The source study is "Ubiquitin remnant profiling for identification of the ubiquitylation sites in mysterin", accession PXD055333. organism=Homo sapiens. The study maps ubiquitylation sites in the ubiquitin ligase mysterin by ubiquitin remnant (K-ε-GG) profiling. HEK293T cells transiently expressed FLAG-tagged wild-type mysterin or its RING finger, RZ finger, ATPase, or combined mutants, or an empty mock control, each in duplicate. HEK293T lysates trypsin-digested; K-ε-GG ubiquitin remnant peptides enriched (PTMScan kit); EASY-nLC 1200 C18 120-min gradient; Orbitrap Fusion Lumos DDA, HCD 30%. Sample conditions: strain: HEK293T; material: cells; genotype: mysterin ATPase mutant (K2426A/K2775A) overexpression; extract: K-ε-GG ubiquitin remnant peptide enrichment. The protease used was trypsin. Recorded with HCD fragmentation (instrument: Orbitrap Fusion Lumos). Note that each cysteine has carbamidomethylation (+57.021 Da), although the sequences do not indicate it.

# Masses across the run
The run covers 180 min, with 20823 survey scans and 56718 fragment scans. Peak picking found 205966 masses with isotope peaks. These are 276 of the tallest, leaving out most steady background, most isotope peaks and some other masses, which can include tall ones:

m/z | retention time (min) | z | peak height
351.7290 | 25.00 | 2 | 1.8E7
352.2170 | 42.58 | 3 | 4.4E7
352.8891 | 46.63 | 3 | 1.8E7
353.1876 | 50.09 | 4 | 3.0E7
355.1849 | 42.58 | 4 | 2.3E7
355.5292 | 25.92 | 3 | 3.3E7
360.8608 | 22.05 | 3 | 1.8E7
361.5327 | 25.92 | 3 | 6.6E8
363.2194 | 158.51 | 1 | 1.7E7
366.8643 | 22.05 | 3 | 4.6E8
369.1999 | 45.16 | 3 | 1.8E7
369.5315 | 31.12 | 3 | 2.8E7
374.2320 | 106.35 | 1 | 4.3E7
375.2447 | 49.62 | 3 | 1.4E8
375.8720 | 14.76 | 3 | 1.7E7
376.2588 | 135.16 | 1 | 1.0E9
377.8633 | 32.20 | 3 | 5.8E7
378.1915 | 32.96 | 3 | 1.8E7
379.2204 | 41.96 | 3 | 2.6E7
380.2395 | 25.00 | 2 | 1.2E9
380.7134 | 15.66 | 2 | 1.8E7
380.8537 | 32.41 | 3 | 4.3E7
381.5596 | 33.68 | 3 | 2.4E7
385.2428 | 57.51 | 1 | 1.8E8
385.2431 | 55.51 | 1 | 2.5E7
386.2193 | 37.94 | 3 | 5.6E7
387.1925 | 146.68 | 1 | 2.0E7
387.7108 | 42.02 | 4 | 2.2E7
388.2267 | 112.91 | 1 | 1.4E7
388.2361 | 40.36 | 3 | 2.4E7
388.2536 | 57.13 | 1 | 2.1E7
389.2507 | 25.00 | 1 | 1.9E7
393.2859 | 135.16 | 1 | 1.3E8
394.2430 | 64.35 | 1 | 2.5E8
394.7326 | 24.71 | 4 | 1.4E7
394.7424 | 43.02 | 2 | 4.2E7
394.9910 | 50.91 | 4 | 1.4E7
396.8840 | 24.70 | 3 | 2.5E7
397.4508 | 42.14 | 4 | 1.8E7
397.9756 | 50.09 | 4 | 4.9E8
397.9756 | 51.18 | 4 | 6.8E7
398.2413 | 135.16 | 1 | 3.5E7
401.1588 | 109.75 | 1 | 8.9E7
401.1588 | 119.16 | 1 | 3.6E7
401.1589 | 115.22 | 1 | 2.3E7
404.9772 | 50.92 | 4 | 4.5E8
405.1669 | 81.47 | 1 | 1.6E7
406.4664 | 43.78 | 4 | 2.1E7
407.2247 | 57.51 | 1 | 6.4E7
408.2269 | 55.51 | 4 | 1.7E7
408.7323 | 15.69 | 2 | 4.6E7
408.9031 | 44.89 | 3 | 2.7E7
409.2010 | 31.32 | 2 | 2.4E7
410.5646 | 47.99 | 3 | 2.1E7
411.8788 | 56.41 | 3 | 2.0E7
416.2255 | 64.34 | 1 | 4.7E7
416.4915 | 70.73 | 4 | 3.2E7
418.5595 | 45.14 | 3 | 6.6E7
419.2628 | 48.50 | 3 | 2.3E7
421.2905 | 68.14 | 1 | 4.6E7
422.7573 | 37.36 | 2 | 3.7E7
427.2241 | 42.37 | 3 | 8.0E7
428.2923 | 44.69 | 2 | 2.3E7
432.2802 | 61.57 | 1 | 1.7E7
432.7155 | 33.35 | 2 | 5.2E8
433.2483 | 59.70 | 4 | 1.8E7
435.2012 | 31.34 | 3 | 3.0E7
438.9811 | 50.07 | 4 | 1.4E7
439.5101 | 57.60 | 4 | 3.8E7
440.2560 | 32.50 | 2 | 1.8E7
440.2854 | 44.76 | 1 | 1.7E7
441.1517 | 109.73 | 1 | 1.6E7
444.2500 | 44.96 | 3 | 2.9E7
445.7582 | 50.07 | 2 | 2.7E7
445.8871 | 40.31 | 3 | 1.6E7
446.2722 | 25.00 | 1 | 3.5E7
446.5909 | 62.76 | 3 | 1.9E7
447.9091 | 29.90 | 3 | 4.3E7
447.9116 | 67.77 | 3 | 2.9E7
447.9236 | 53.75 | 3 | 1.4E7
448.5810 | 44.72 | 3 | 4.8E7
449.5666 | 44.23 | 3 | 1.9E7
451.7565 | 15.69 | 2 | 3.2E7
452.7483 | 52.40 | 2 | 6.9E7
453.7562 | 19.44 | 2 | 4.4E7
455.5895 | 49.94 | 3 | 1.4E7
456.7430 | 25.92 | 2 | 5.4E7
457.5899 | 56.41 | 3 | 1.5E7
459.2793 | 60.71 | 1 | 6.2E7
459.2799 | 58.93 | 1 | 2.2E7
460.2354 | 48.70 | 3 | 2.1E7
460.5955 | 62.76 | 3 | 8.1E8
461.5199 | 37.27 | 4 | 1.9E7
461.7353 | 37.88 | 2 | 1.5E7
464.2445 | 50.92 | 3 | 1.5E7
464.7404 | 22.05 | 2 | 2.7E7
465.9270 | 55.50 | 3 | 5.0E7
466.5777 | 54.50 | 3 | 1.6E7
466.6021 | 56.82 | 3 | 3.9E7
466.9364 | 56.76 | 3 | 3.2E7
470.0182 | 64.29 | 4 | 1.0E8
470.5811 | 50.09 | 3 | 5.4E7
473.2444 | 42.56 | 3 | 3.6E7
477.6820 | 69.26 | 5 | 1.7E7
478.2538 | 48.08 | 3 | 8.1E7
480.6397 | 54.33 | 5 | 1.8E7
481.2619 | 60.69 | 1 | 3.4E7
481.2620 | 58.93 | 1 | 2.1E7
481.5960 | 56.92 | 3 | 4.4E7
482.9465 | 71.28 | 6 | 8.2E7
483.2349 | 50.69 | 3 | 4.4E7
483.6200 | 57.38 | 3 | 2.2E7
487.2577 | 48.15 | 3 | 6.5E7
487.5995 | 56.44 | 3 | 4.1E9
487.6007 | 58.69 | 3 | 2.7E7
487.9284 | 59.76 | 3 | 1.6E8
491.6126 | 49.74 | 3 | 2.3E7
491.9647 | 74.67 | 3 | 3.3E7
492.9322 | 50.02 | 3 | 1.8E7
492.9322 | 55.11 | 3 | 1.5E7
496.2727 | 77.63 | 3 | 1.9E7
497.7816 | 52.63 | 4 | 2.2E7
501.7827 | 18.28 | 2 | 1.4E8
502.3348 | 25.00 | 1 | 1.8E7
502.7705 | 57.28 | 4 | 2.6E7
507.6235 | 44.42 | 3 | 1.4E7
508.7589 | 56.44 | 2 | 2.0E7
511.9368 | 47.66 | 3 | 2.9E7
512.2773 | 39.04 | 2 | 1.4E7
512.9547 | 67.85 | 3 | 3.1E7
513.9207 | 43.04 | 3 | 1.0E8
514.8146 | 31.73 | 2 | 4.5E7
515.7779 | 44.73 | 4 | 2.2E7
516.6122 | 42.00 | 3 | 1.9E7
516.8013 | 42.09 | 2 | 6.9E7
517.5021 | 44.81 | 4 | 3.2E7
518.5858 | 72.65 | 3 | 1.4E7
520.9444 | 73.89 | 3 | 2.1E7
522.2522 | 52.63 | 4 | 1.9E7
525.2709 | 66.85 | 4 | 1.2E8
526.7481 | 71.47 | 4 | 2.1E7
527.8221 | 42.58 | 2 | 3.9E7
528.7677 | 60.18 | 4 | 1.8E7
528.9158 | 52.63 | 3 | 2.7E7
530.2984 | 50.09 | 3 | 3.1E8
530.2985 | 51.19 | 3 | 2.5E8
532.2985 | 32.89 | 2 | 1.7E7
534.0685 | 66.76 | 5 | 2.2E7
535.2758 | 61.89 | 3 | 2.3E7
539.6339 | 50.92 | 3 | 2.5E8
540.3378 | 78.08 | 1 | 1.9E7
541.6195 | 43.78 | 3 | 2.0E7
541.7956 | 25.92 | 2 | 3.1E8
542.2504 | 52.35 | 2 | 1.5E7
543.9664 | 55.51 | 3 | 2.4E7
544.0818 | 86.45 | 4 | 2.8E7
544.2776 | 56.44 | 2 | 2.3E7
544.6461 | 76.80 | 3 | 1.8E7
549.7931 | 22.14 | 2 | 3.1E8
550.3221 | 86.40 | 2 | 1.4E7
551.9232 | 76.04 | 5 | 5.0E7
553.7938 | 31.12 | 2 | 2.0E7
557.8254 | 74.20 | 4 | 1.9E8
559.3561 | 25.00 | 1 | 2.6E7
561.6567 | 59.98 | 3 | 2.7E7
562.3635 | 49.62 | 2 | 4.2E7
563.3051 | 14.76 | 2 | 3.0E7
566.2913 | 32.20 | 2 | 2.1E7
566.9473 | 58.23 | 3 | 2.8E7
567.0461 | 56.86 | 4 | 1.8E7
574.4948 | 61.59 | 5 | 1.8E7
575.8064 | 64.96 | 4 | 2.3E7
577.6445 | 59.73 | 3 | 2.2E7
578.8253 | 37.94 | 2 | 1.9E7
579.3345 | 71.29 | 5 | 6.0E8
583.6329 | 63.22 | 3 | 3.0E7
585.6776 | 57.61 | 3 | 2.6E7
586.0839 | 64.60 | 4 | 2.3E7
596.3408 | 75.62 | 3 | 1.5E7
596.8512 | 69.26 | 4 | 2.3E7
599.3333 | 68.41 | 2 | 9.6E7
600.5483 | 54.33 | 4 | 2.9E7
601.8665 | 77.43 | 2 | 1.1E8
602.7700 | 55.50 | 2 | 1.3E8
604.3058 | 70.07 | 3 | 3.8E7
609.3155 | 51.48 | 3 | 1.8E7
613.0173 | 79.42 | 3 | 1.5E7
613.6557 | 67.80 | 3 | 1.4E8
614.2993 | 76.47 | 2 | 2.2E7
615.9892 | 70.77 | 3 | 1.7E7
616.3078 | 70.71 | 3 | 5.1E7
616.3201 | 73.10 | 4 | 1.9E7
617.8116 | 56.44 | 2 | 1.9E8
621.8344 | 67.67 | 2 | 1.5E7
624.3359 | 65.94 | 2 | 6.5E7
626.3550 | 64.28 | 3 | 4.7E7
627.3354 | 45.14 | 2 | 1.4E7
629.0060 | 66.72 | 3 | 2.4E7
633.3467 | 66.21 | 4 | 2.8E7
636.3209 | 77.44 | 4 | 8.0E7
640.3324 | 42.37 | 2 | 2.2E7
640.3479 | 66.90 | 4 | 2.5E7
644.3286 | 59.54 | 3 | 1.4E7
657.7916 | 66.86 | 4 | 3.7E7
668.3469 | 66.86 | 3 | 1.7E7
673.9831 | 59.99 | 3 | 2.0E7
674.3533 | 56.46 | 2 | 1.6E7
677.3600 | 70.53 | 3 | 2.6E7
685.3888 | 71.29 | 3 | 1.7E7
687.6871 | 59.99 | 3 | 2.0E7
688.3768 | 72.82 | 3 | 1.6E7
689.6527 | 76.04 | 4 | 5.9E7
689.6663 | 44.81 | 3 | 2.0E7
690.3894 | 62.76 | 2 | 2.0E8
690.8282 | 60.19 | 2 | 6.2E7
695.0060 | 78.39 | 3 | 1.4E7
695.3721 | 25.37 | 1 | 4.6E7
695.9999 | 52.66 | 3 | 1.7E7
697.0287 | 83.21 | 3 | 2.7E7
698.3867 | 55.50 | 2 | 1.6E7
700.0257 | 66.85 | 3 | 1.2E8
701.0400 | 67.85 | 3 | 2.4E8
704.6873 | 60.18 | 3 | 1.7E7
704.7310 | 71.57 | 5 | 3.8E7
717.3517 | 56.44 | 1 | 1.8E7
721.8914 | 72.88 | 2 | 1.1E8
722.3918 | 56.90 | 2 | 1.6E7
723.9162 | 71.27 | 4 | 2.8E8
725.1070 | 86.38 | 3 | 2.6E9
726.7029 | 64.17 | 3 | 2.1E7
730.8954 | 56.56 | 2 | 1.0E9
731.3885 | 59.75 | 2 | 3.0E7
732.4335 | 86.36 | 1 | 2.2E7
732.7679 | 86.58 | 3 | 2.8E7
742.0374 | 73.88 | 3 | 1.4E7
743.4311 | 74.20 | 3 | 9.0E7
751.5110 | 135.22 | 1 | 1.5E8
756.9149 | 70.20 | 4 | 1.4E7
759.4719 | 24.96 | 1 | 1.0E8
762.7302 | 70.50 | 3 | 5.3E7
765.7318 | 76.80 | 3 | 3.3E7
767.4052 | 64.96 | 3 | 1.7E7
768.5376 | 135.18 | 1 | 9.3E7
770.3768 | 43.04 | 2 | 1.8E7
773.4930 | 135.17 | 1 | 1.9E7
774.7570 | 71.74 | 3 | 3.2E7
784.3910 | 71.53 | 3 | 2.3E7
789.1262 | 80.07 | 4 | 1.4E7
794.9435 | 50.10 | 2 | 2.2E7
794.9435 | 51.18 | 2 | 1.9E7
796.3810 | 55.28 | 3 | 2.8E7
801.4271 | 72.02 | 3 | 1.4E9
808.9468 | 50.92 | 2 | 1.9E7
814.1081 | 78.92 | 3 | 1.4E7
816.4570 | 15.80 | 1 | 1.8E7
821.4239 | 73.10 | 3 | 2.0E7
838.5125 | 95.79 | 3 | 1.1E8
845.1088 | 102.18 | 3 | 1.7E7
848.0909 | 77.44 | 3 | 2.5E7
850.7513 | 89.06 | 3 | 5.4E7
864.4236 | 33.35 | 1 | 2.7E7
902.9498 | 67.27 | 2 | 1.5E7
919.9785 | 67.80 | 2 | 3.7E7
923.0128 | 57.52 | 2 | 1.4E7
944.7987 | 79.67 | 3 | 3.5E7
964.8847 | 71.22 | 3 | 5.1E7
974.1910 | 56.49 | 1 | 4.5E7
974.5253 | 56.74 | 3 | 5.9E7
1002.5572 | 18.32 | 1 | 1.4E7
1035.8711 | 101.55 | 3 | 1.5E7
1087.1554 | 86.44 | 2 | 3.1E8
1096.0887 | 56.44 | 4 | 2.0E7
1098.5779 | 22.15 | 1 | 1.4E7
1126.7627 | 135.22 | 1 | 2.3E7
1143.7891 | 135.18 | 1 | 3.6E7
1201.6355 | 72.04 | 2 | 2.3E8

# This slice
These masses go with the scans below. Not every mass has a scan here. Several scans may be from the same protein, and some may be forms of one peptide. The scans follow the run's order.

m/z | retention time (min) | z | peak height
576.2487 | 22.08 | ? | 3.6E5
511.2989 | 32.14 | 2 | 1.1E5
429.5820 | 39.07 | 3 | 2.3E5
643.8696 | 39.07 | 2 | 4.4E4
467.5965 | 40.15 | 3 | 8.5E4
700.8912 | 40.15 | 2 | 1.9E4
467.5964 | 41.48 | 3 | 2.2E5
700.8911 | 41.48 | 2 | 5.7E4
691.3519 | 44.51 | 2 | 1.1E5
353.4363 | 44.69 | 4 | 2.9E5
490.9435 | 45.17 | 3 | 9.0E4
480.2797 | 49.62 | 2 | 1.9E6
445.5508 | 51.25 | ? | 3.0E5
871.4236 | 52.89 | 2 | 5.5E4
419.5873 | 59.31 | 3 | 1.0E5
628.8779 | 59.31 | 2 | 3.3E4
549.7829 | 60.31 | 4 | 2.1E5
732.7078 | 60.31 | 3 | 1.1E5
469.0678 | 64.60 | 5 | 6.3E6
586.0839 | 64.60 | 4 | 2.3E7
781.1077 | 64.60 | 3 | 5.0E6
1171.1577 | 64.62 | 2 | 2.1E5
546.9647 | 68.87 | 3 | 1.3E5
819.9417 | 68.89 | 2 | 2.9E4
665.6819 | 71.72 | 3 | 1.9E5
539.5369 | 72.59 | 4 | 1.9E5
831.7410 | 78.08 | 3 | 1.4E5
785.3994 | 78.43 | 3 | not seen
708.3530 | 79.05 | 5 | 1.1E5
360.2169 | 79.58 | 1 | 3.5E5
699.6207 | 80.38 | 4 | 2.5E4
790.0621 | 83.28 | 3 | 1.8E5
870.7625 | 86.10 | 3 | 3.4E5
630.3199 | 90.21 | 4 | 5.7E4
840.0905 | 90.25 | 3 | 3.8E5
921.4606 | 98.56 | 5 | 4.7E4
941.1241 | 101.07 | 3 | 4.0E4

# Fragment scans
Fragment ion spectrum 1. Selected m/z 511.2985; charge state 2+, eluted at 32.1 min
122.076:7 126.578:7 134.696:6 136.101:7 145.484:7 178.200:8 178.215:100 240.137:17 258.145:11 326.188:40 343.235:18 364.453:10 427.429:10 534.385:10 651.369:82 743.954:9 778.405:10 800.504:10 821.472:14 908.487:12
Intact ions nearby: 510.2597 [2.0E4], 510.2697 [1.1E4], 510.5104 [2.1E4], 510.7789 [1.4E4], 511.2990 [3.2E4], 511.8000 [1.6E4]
Fragment matches: [(651.369, "y4"), (326.188, "y4^2+"), (821.472, "y6 +GL"), (258.145, "b3 +LSG"), (240.137, "b3-H2O")]
Peptide: LSGLPK(+114.04)HR
Estimated confidence: 90%

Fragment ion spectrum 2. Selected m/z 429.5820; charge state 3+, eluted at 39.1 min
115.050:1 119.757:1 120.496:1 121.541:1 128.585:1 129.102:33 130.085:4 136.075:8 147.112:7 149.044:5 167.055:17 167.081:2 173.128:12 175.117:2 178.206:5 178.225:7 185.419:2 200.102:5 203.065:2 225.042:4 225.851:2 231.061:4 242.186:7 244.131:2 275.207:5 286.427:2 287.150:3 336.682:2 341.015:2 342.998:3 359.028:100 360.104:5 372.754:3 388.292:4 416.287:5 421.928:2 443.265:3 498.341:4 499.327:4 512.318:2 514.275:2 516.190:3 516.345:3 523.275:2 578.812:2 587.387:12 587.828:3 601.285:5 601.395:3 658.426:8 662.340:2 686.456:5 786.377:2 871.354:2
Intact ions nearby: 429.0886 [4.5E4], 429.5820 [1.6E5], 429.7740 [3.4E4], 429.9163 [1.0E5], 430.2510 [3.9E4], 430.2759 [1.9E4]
Fragment matches: [(147.112, "y1 +K"), (275.207, "y2 +K"), (388.292, "y3 +L"), (516.345, "y4 +Q"), (587.387, "y5 +A"), (686.456, "y6 +V"), (523.275, "y9^2+ +DDE"), (242.186, "b2 +LK"), (601.285, "b5 +DDE"), (129.102, "y1-H2O"), (130.085, "y1-NH3"), (498.341, "y4-H2O"), (499.327, "y4-NH3"), (514.275, "y9-H2O^2+"), (578.812, "y10-NH3^2+")]
Peptide: LKDDEVAQLKK
Estimated confidence: 99%

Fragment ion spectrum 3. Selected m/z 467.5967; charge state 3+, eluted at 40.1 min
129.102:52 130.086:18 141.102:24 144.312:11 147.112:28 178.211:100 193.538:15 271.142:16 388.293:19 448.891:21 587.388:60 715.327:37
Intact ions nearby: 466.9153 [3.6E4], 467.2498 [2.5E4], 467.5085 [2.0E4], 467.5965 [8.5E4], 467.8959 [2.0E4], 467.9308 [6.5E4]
Compared with scan 2, this peptide measures about 114.04 Da heavier. Recurring here: that scan's y1, y3 and y5. Shifted by that mass: scan 2's b5 to 715.327.
Fragment matches: [(147.112, "y1 +K"), (388.293, "y3 +LK"), (587.388, "y5 +AQ"), (715.327, "b5"), (129.102, "y1-H2O"), (130.086, "y1-NH3")]
Peptide: LK(+114.04)DDEVAQLKK
Estimated confidence: 90%

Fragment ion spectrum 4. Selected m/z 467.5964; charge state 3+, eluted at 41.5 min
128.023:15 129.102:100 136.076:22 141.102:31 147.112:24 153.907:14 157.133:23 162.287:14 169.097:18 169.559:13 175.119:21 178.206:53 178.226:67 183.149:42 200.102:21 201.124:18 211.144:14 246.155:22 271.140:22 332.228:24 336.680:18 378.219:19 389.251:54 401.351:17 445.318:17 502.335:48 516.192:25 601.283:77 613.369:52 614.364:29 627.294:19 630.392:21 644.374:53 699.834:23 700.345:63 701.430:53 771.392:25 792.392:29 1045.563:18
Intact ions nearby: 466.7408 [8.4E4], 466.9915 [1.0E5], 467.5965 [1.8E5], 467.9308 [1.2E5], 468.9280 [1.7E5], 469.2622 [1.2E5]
Compared with scan 2, this peptide measures about 114.04 Da heavier. Recurring here: that scan's b5 and y1. Shifted by that mass: scan 2's y2 to 389.251, y3 to 502.335, y4 to 630.392, y5 to 701.430.
Fragment matches: [(147.112, "y1 +K"), (389.251, "y2 +K(+114.04)"), (502.335, "y3 +L"), (630.392, "y4 +Q"), (701.430, "y5 +A"), (601.283, "b5"), (700.345, "b6 +V"), (771.392, "b7 +A"), (129.102, "y1-H2O"), (613.369, "y4-NH3")]
Peptide: LKDDEVAQLK(+114.04)K
Estimated confidence: 99%

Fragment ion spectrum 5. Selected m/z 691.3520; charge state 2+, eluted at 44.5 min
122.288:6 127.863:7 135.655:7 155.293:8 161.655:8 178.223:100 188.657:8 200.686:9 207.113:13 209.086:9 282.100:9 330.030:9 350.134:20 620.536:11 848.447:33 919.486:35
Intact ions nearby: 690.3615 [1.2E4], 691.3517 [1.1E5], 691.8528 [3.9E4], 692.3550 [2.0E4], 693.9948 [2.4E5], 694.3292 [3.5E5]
Fragment matches: [(848.447, "y7"), (919.486, "y8 +A"), (350.134, "b3 +AYD"), (207.113, "a2")]
Peptide: AYDIAGSTK(+114.04)DVK
Estimated confidence: 65%
Competing matches: AYDIAGSTKDVK(+114.04) [25%]
Too few site-determining ions to place the modification firmly.

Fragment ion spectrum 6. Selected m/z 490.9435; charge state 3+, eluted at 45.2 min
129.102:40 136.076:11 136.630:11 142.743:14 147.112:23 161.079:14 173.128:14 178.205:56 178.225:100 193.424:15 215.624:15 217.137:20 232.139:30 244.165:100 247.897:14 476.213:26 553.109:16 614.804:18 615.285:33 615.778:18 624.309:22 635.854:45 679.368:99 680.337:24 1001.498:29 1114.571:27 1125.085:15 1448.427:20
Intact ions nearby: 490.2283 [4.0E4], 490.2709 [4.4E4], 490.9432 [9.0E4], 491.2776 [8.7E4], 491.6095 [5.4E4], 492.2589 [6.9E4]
Fragment matches: [(147.112, "y1 +K"), (244.165, "y2 +P"), (635.854, "y10^2+"), (679.368, "y11^2+ +S"), (1114.571, "b9"), (129.102, "y1-H2O"), (173.128, "a2")]
Peptide: ISGDK(+114.04)KLEEIPK
Estimated confidence: 45%
Competing matches: ISGDKK(+114.04)LEEIPK [45%]
Too few site-determining ions to place the modification firmly.

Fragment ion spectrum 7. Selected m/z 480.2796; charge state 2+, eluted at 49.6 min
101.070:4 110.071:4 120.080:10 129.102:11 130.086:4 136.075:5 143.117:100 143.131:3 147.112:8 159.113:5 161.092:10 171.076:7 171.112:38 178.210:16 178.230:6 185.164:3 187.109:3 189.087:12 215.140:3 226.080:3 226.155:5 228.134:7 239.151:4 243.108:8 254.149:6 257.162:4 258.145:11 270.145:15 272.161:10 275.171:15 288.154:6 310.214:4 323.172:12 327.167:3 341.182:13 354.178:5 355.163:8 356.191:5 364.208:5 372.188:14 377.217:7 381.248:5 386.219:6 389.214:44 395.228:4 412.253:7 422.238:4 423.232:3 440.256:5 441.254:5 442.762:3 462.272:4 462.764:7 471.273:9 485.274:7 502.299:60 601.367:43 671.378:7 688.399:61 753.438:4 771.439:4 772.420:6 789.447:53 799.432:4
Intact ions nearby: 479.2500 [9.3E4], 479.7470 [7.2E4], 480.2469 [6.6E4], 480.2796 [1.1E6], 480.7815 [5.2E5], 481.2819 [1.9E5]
Fragment matches: [(147.112, "y1 +K"), (275.171, "y2 +Q"), (389.214, "y3 +N"), (502.299, "y4 +I"), (601.367, "y5 +V"), (688.399, "y6 +S"), (789.447, "y7 +T"), (395.228, "y7^2+"), (171.112, "b2 +GL"), (272.161, "b3 +T"), (129.102, "y1-H2O"), (130.086, "y1-NH3"), (257.162, "y2-H2O"), (258.145, "y2-NH3"), (372.188, "y3-NH3"), (485.274, "y4-NH3"), (671.378, "y6-NH3"), (771.439, "y7-H2O"), (772.420, "y7-NH3"), (386.219, "y7-H2O^2+"), (442.762, "y8-H2O^2+"), (254.149, "b3-H2O"), (341.182, "b4-H2O"), (143.117, "a2"), (471.273, "p-H2O^2+"), (159.113, "internal SV-CO"), (161.092, "internal TS-CO"), (171.076, "internal TS-H2O"), (187.109, "internal SV"), (189.087, "internal TS"), (215.140, "internal LT"), (228.134, "internal IN"), (243.108, "internal NQ"), (270.145, "internal TSV-H2O"), (288.154, "internal TSV"), (356.191, "internal INQ"), (101.070, "imm Q")]
Peptide: GLTSVINQK
Estimated confidence: 99%

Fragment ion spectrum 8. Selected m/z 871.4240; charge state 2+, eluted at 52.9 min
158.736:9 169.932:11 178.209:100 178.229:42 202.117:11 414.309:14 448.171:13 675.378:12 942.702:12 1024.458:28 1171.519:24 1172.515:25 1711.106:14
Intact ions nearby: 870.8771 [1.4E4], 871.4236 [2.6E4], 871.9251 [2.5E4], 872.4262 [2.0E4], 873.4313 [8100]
Fragment matches: [(1024.458, "y8"), (1171.519, "y9 +F"), (1172.515, "y9 isotope")]
Peptide: INTK(+114.04)FFQEENTEK
Estimated confidence: 60%

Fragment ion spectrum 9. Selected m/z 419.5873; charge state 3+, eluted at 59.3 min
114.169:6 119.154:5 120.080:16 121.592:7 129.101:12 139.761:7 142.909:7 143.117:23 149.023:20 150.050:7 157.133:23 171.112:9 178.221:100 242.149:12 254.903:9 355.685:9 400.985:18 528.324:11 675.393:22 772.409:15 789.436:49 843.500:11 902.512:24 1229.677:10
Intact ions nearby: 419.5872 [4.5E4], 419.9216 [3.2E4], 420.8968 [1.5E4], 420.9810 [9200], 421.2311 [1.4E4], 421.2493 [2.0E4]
Fragment matches: [(528.324, "y4"), (675.393, "y5 +F"), (789.436, "y6 +N"), (902.512, "y7 +I"), (242.149, "b3 +LAG"), (129.101, "y1-H2O"), (772.409, "y6-NH3"), (157.133, "a2"), (120.080, "imm F")]
Peptide: LAGIINFQRPK
Estimated confidence: 99%

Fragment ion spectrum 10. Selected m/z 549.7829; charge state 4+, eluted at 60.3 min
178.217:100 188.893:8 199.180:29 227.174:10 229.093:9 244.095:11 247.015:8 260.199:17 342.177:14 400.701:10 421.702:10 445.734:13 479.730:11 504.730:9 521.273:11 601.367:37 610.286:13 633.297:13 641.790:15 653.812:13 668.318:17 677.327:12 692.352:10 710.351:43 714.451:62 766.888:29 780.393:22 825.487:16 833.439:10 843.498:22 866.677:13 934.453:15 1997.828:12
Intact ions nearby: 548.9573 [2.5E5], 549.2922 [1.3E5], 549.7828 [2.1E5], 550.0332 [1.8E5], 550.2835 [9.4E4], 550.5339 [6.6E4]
Fragment matches: [(260.199, "y2 +IK"), (601.367, "y5 +NNI"), (714.451, "y6 +I"), (843.498, "y7 +E"), (641.790, "b10^2+"), (677.327, "b11^2+ +A"), (825.487, "y7-H2O"), (445.734, "b7-H2O^2+"), (668.318, "b11-H2O^2+"), (342.177, "internal INN")]
Peptide: EASHK(+114.04)QIMENAEINNIIK
Estimated confidence: 90%

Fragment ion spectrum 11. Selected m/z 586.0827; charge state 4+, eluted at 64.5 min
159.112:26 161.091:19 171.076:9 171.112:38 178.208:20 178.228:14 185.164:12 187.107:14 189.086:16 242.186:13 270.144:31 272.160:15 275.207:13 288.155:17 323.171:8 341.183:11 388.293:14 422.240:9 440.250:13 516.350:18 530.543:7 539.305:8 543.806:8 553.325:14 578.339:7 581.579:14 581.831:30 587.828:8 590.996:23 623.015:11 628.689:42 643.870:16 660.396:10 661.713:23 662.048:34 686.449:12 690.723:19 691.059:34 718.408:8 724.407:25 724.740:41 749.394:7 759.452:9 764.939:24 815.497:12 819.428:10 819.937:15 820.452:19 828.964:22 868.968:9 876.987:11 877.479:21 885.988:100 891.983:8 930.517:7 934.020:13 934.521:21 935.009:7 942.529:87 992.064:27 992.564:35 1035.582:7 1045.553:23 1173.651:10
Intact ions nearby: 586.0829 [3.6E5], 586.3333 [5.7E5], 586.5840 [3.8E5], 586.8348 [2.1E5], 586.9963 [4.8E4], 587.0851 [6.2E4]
Compared with scan 2, this peptide measures about 1054.58 Da heavier. Shared peaks include scan 2's y2, y3, y4 and y6.
Fragment matches: [(275.207, "y2 +KK"), (388.293, "y3 +L"), (516.350, "y4 +Q"), (686.449, "y6 +VA"), (815.497, "y7 +E"), (930.517, "y8 +D"), (1045.553, "y9 +D"), (1173.651, "y10 +K"), (643.870, "y11^2+ +L"), (764.939, "y12^2+ +K(+114.04)"), (828.964, "y13^2+ +Q"), (885.988, "y14^2+ +N"), (590.996, "y14^3+"), (942.529, "y15^2+ +I"), (628.689, "y15^3+"), (992.064, "y16^2+ +V"), (661.713, "y16^3+"), (1035.582, "y17^2+ +S"), (690.723, "y17^3+"), (724.407, "y18^3+ +T"), (171.112, "b2 +GL"), (272.160, "b3 +T"), (820.452, "y13-NH3^2+"), (876.987, "y14-H2O^2+"), (877.479, "y14-NH3^2+"), (934.020, "y15-NH3^2+"), (341.183, "b4-H2O"), (440.250, "b5-H2O"), (819.428, "b14-H2O^2+"), (868.968, "b15-H2O^2+"), (581.579, "p-H2O^4+"), (581.831, "p-NH3^4+"), (159.112, "internal SV-CO"), (161.091, "internal TS-CO"), (171.076, "internal TS-H2O"), (187.107, "internal SV"), (189.086, "internal TS"), (242.186, "internal LK"), (270.144, "internal TSV-H2O"), (288.155, "internal TSV"), (662.048, "y16^3+ isotope"), (691.059, "y17^3+ isotope"), (724.740, "y18^3+ isotope"), (934.521, "y15-NH3^2+ isotope"), (992.564, "y16^2+ isotope")]
Peptide: GLTSVINQK(+114.04)LKDDEVAQLKK
Estimated confidence: 98%

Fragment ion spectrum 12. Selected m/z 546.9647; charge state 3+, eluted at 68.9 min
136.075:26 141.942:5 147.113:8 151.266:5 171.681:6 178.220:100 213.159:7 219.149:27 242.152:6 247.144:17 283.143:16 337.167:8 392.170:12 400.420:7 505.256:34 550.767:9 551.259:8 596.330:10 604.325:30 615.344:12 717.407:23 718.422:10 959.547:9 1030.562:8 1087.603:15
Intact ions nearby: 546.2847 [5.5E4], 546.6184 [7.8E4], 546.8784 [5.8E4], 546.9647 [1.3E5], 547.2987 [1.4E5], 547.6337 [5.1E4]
Fragment matches: [(392.170, "y3 +CGR"), (505.256, "y4 +L"), (604.325, "y5 +V"), (717.407, "y6 +L"), (959.547, "y7 +K(+114.04)"), (1087.603, "y9 +GA"), (615.344, "y11^2+ +AA"), (247.144, "b2 +VF"), (219.149, "a2"), (213.159, "internal LV"), (136.075, "imm Y")]
Peptide: VFYAAGAK(+114.04)LVLCGR
Estimated confidence: 99%

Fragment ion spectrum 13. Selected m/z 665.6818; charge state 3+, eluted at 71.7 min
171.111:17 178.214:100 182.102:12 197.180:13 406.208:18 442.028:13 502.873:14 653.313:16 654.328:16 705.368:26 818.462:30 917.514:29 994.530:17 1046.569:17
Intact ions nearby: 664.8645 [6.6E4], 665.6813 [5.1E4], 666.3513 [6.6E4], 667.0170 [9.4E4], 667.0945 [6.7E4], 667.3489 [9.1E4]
Fragment matches: [(406.208, "y4"), (705.368, "y6 +WL"), (818.462, "y7 +L"), (917.514, "y8 +V"), (1046.569, "y9 +E"), (171.111, "b2 +AV")]
Peptide: AVAHCPK(+114.04)AEVLWLMGAK
Estimated confidence: 90%

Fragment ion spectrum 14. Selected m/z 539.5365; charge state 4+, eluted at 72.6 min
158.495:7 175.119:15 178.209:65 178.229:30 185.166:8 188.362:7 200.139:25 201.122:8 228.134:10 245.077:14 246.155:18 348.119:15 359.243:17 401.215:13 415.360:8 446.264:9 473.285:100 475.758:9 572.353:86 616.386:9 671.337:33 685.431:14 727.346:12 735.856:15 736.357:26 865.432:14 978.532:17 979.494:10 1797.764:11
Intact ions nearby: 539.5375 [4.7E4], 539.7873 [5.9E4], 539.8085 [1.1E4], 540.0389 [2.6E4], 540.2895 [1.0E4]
Fragment matches: [(175.119, "y1 +R"), (246.155, "y2 +A"), (359.243, "y3 +I"), (473.285, "y4 +N"), (572.353, "y5 +V"), (685.431, "y6 +I"), (228.134, "b2 +NI"), (865.432, "b7"), (671.337, "b11^2+"), (735.856, "b12^2+ +E"), (727.346, "b12-NH3^2+"), (200.139, "a2"), (245.077, "internal DE")]
Peptide: NIK(+114.04)HSGNITFDEIVNIAR
Estimated confidence: 99%

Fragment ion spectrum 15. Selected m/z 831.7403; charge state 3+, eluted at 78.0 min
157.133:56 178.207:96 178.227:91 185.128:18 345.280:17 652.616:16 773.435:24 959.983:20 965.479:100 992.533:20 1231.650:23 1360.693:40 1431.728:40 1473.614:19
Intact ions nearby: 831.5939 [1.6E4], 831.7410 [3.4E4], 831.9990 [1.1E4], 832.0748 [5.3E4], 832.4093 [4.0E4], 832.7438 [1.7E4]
Fragment matches: [(773.435, "y6"), (1231.650, "y9 +SEK(+114.04)"), (1360.693, "y10 +E"), (1431.728, "y11 +A"), (965.479, "y15^2+"), (185.128, "b2 +AI"), (157.133, "a2")]
Peptide: AIYDTPCIQAESEK(+114.04)WQQALK
Estimated confidence: 90%

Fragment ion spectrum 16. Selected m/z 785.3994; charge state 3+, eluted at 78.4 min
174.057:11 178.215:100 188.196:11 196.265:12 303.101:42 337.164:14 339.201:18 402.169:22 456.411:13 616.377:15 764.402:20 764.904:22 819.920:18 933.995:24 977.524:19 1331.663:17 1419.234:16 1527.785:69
Fragment matches: [(616.377, "y4"), (1331.663, "y10"), (1527.785, "y12 +PV"), (764.402, "y12^2+"), (174.057, "b1 +(+42.01)-M"), (303.101, "b2 +E"), (402.169, "b3 +V"), (819.920, "y13-NH3^2+"), (339.201, "internal PLQ"), (764.904, "y12^2+ isotope")]
Peptide: (+42.01)-MEVSPLQPVNENMQVNK(+114.04)IK
Estimated confidence: 90%

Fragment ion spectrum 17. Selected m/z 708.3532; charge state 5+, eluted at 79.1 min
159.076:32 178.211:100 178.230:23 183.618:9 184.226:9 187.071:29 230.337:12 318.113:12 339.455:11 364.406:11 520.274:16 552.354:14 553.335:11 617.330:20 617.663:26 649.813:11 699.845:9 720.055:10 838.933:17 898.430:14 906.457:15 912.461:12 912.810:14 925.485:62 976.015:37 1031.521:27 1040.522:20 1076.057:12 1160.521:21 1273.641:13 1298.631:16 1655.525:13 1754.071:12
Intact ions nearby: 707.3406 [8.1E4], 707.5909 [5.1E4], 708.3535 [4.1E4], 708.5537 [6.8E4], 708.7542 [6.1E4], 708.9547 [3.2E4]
Fragment matches: [(520.274, "y5"), (1298.631, "y12"), (649.813, "y12^2+"), (925.485, "y16^2+"), (617.330, "y16^3+"), (976.015, "y17^2+ +T"), (187.071, "b2 +GE"), (318.113, "b3 +M"), (1040.522, "b27^3+"), (1031.521, "y18-NH3^2+"), (159.076, "a2"), (552.354, "internal PK(+114.04)IV"), (617.663, "y16^3+ isotope")]
Peptide: GEMMDLQHGSLFLQTPK(+114.04)IVADKDYSVTANSK
Estimated confidence: 60%

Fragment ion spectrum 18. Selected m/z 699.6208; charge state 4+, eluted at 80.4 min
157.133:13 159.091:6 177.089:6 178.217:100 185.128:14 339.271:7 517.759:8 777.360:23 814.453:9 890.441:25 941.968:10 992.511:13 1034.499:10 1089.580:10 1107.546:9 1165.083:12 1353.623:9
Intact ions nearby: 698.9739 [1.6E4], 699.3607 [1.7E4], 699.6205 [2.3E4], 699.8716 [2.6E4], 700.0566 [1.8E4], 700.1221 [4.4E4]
Fragment matches: [(777.360, "y6"), (890.441, "y7 +L"), (1107.546, "y17^2+"), (185.128, "b2 +LA"), (157.133, "a2"), (159.091, "imm W")]
Peptide: LAGIINFQRPK(+114.04)DPNNLLNDWSQK
Estimated confidence: 60%

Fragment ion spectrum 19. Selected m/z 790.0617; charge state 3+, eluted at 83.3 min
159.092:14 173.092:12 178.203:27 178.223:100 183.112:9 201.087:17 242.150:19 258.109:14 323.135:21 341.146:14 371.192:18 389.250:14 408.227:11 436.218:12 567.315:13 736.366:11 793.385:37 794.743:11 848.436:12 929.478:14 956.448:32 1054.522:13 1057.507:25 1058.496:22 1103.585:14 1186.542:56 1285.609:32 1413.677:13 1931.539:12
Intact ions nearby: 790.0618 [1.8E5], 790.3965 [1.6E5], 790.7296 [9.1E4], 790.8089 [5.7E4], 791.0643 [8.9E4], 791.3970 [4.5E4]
Fragment matches: [(389.250, "y2 +K(+114.04)K"), (736.366, "y5 +SME"), (793.385, "y6 +G"), (956.448, "y7 +Y"), (1057.507, "y8 +T"), (1186.542, "y9 +E"), (1285.609, "y10 +V"), (1413.677, "y11 +Q"), (201.087, "b2 +EA"), (341.146, "b4-H2O"), (567.315, "b6-H2O"), (173.092, "a2"), (242.150, "internal LQ"), (258.109, "internal QE"), (371.192, "internal LQE")]
Peptide: EAASILQELQVETYGSMEK(+114.04)K
Estimated confidence: 90%

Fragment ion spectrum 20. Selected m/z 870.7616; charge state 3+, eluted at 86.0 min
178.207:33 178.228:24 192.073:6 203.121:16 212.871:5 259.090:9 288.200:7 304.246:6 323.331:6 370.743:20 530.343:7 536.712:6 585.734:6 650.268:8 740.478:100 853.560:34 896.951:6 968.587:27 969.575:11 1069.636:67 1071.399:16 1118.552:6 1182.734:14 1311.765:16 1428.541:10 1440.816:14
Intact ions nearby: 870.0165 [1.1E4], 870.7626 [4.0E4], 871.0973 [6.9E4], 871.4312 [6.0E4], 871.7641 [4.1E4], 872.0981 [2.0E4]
Fragment matches: [(288.200, "y2 +LR"), (530.343, "y3 +K(+114.04)"), (740.478, "y5 +PI"), (370.743, "y5^2+"), (853.560, "y6 +L"), (968.587, "y7 +D"), (1069.636, "y8 +T"), (1182.734, "y9 +I"), (1311.765, "y10 +E"), (1440.816, "y11 +E"), (1071.399, "b8"), (1428.541, "b11 +VEE"), (203.121, "a2"), (259.090, "internal EE")]
Peptide: MVQQCCTYVEEITDLPIK(+114.04)LR
Estimated confidence: 99%

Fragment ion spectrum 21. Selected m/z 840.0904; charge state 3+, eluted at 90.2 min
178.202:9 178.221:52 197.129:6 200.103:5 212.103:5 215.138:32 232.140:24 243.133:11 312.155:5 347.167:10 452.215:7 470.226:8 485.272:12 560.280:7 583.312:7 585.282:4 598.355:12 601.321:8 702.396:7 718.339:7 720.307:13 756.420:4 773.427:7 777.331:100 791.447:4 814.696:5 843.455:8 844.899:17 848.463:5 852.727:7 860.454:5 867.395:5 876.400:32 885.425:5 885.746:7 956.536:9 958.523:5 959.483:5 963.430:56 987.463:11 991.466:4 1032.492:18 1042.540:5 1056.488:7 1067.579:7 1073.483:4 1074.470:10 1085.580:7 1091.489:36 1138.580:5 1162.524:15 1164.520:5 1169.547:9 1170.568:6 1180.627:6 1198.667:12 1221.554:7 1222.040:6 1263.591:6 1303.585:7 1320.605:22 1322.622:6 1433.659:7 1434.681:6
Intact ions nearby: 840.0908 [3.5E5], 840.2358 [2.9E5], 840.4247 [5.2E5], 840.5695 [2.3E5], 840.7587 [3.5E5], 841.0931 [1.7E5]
Fragment matches: [(232.140, "y2 +GR"), (347.167, "y3 +D"), (560.280, "y5 +NV"), (720.307, "y6 +C"), (777.331, "y7 +G"), (876.400, "y8 +V"), (963.430, "y9 +S"), (1091.489, "y10 +Q"), (1162.524, "y11 +A"), (1263.591, "y12 +T"), (1320.605, "y13 +G"), (1433.659, "y14 +L"), (959.483, "y17^2+ +K(+114.04)EI"), (1138.580, "y21^2+"), (243.133, "b2 +EL"), (601.321, "b6"), (843.455, "b7 +K(+114.04)"), (1085.580, "b9 +EI"), (1198.667, "b10 +L"), (1073.483, "y10-H2O"), (1074.470, "y10-NH3"), (1303.585, "y13-NH3"), (312.155, "b3-H2O"), (470.226, "b5-H2O"), (583.312, "b6-H2O"), (1067.579, "b9-H2O"), (215.138, "a2"), (200.103, "internal AQ"), (485.272, "internal IK(+114.04)E"), (598.355, "internal IK(+114.04)EI")]
Peptide: ELSGTIK(+114.04)EILGTAQSVGCNVDGR
Estimated confidence: 99%

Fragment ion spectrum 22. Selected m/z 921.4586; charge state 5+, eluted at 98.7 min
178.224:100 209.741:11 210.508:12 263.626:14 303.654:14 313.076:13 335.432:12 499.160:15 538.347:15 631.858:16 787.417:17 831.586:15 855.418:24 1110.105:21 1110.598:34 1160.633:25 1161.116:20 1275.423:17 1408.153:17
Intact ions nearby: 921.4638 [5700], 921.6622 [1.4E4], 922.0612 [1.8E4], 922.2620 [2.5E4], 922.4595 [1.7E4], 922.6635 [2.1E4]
Fragment matches: none
Peptide: none found

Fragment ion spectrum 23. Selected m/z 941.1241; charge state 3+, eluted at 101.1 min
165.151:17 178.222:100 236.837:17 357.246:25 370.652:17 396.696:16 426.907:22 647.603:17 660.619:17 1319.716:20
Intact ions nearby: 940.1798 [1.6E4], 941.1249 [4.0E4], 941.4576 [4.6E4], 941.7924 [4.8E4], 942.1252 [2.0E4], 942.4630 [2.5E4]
Fragment matches: [(357.246, "y3 +PIK"), (1319.716, "y11")]
Peptide: (-17.03)-QAVAK(+114.04)MVQQCCTYVEEITDLPIK
Estimated confidence: 60%

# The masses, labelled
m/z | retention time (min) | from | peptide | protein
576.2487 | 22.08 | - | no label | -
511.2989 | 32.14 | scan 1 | LSGLPK(+114.04)HR | LDHB
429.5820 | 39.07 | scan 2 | LKDDEVAQLKK | LDHB
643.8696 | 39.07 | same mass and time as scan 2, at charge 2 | LKDDEVAQLKK | LDHB
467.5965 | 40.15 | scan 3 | LK(+114.04)DDEVAQLKK | LDHB
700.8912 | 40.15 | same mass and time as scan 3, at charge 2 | LK(+114.04)DDEVAQLKK | LDHB
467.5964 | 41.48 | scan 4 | LKDDEVAQLK(+114.04)K | LDHB
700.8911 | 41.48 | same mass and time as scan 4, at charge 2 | LKDDEVAQLK(+114.04)K | LDHB
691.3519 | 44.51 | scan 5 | AYDIAGSTK(+114.04)DVK (site uncertain) | TOP2A
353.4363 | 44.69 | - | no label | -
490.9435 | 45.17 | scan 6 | ISGDK(+114.04)KLEEIPK (site uncertain) | PSMD12
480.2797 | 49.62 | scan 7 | GLTSVINQK | LDHB
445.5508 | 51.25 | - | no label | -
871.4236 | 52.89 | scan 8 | INTK(+114.04)FFQEENTEK (uncertain) | PSMD12, if the peptide is right
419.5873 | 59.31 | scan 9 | LAGIINFQRPK | PSMD12
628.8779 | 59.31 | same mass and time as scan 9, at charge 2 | LAGIINFQRPK | PSMD12
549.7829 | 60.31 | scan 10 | EASHK(+114.04)QIMENAEINNIIK | TOP2A (or a close relative)
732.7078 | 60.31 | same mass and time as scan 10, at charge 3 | EASHK(+114.04)QIMENAEINNIIK | TOP2A (or a close relative)
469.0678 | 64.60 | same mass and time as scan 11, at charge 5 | GLTSVINQK(+114.04)LKDDEVAQLKK | LDHB
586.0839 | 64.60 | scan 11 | GLTSVINQK(+114.04)LKDDEVAQLKK | LDHB
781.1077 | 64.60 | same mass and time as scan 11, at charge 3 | GLTSVINQK(+114.04)LKDDEVAQLKK | LDHB
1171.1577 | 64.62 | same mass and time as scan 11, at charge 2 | GLTSVINQK(+114.04)LKDDEVAQLKK | LDHB
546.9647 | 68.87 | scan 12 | VFYAAGAK(+114.04)LVLCGR | DHRS7B
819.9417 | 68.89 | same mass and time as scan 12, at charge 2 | VFYAAGAK(+114.04)LVLCGR | DHRS7B
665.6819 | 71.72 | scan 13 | AVAHCPK(+114.04)AEVLWLMGAK | PRPF6
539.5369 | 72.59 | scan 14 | NIK(+114.04)HSGNITFDEIVNIAR | RPL12
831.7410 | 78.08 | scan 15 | AIYDTPCIQAESEK(+114.04)WQQALK | PSMD12
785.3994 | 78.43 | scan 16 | (+42.01)-MEVSPLQPVNENMQVNK(+114.04)IK | TOP2A
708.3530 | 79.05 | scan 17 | GEMMDLQHGSLFLQTPK(+114.04)IVADKDYSVTANSK (uncertain) | LDHB, if the peptide is right
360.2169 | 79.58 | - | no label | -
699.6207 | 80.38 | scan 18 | LAGIINFQRPK(+114.04)DPNNLLNDWSQK (uncertain) | PSMD12, if the peptide is right
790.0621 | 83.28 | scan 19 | EAASILQELQVETYGSMEK(+114.04)K | PSMD12
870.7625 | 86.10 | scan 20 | MVQQCCTYVEEITDLPIK(+114.04)LR | PSMD12
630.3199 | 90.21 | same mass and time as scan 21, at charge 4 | ELSGTIK(+114.04)EILGTAQSVGCNVDGR | RPL12
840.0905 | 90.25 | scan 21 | ELSGTIK(+114.04)EILGTAQSVGCNVDGR | RPL12
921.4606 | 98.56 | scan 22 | no label | -
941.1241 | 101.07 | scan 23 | (-17.03)-QAVAK(+114.04)MVQQCCTYVEEITDLPIK (uncertain) | PSMD12, if the peptide is right

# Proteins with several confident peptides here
- Scans 1, 2, 3, 4, 7 and 11: 4 peptides of L-lactate dehydrogenase B chain (LDHB, P07195). These scans cover residues 151-158 and 300-319 of its 334 residues. Scan 17 may belong here too.
- Scans 5, 10 and 16: 3 peptides of DNA topoisomerase 2-alpha (TOP2A, P11388). These scans cover residues 1-19, 243-254 and 495-512 of its 1531 residues. 1 of the peptides could also come from a close relative.
- Scans 6, 9, 15, 19 and 20: 5 peptides of 26S proteasome non-ATPase regulatory subunit 12 (PSMD12, O00232). These scans cover residues 104-123, 161-180, 249-268, 290-301 and 409-419 of its 456 residues. Scans 8, 18 and 23 may belong here too.
- Scans 14 and 21: 2 peptides of Large ribosomal subunit protein uL11 (RPL12, P30050). These scans cover residues 97-114 and 124-146 of its 165 residues.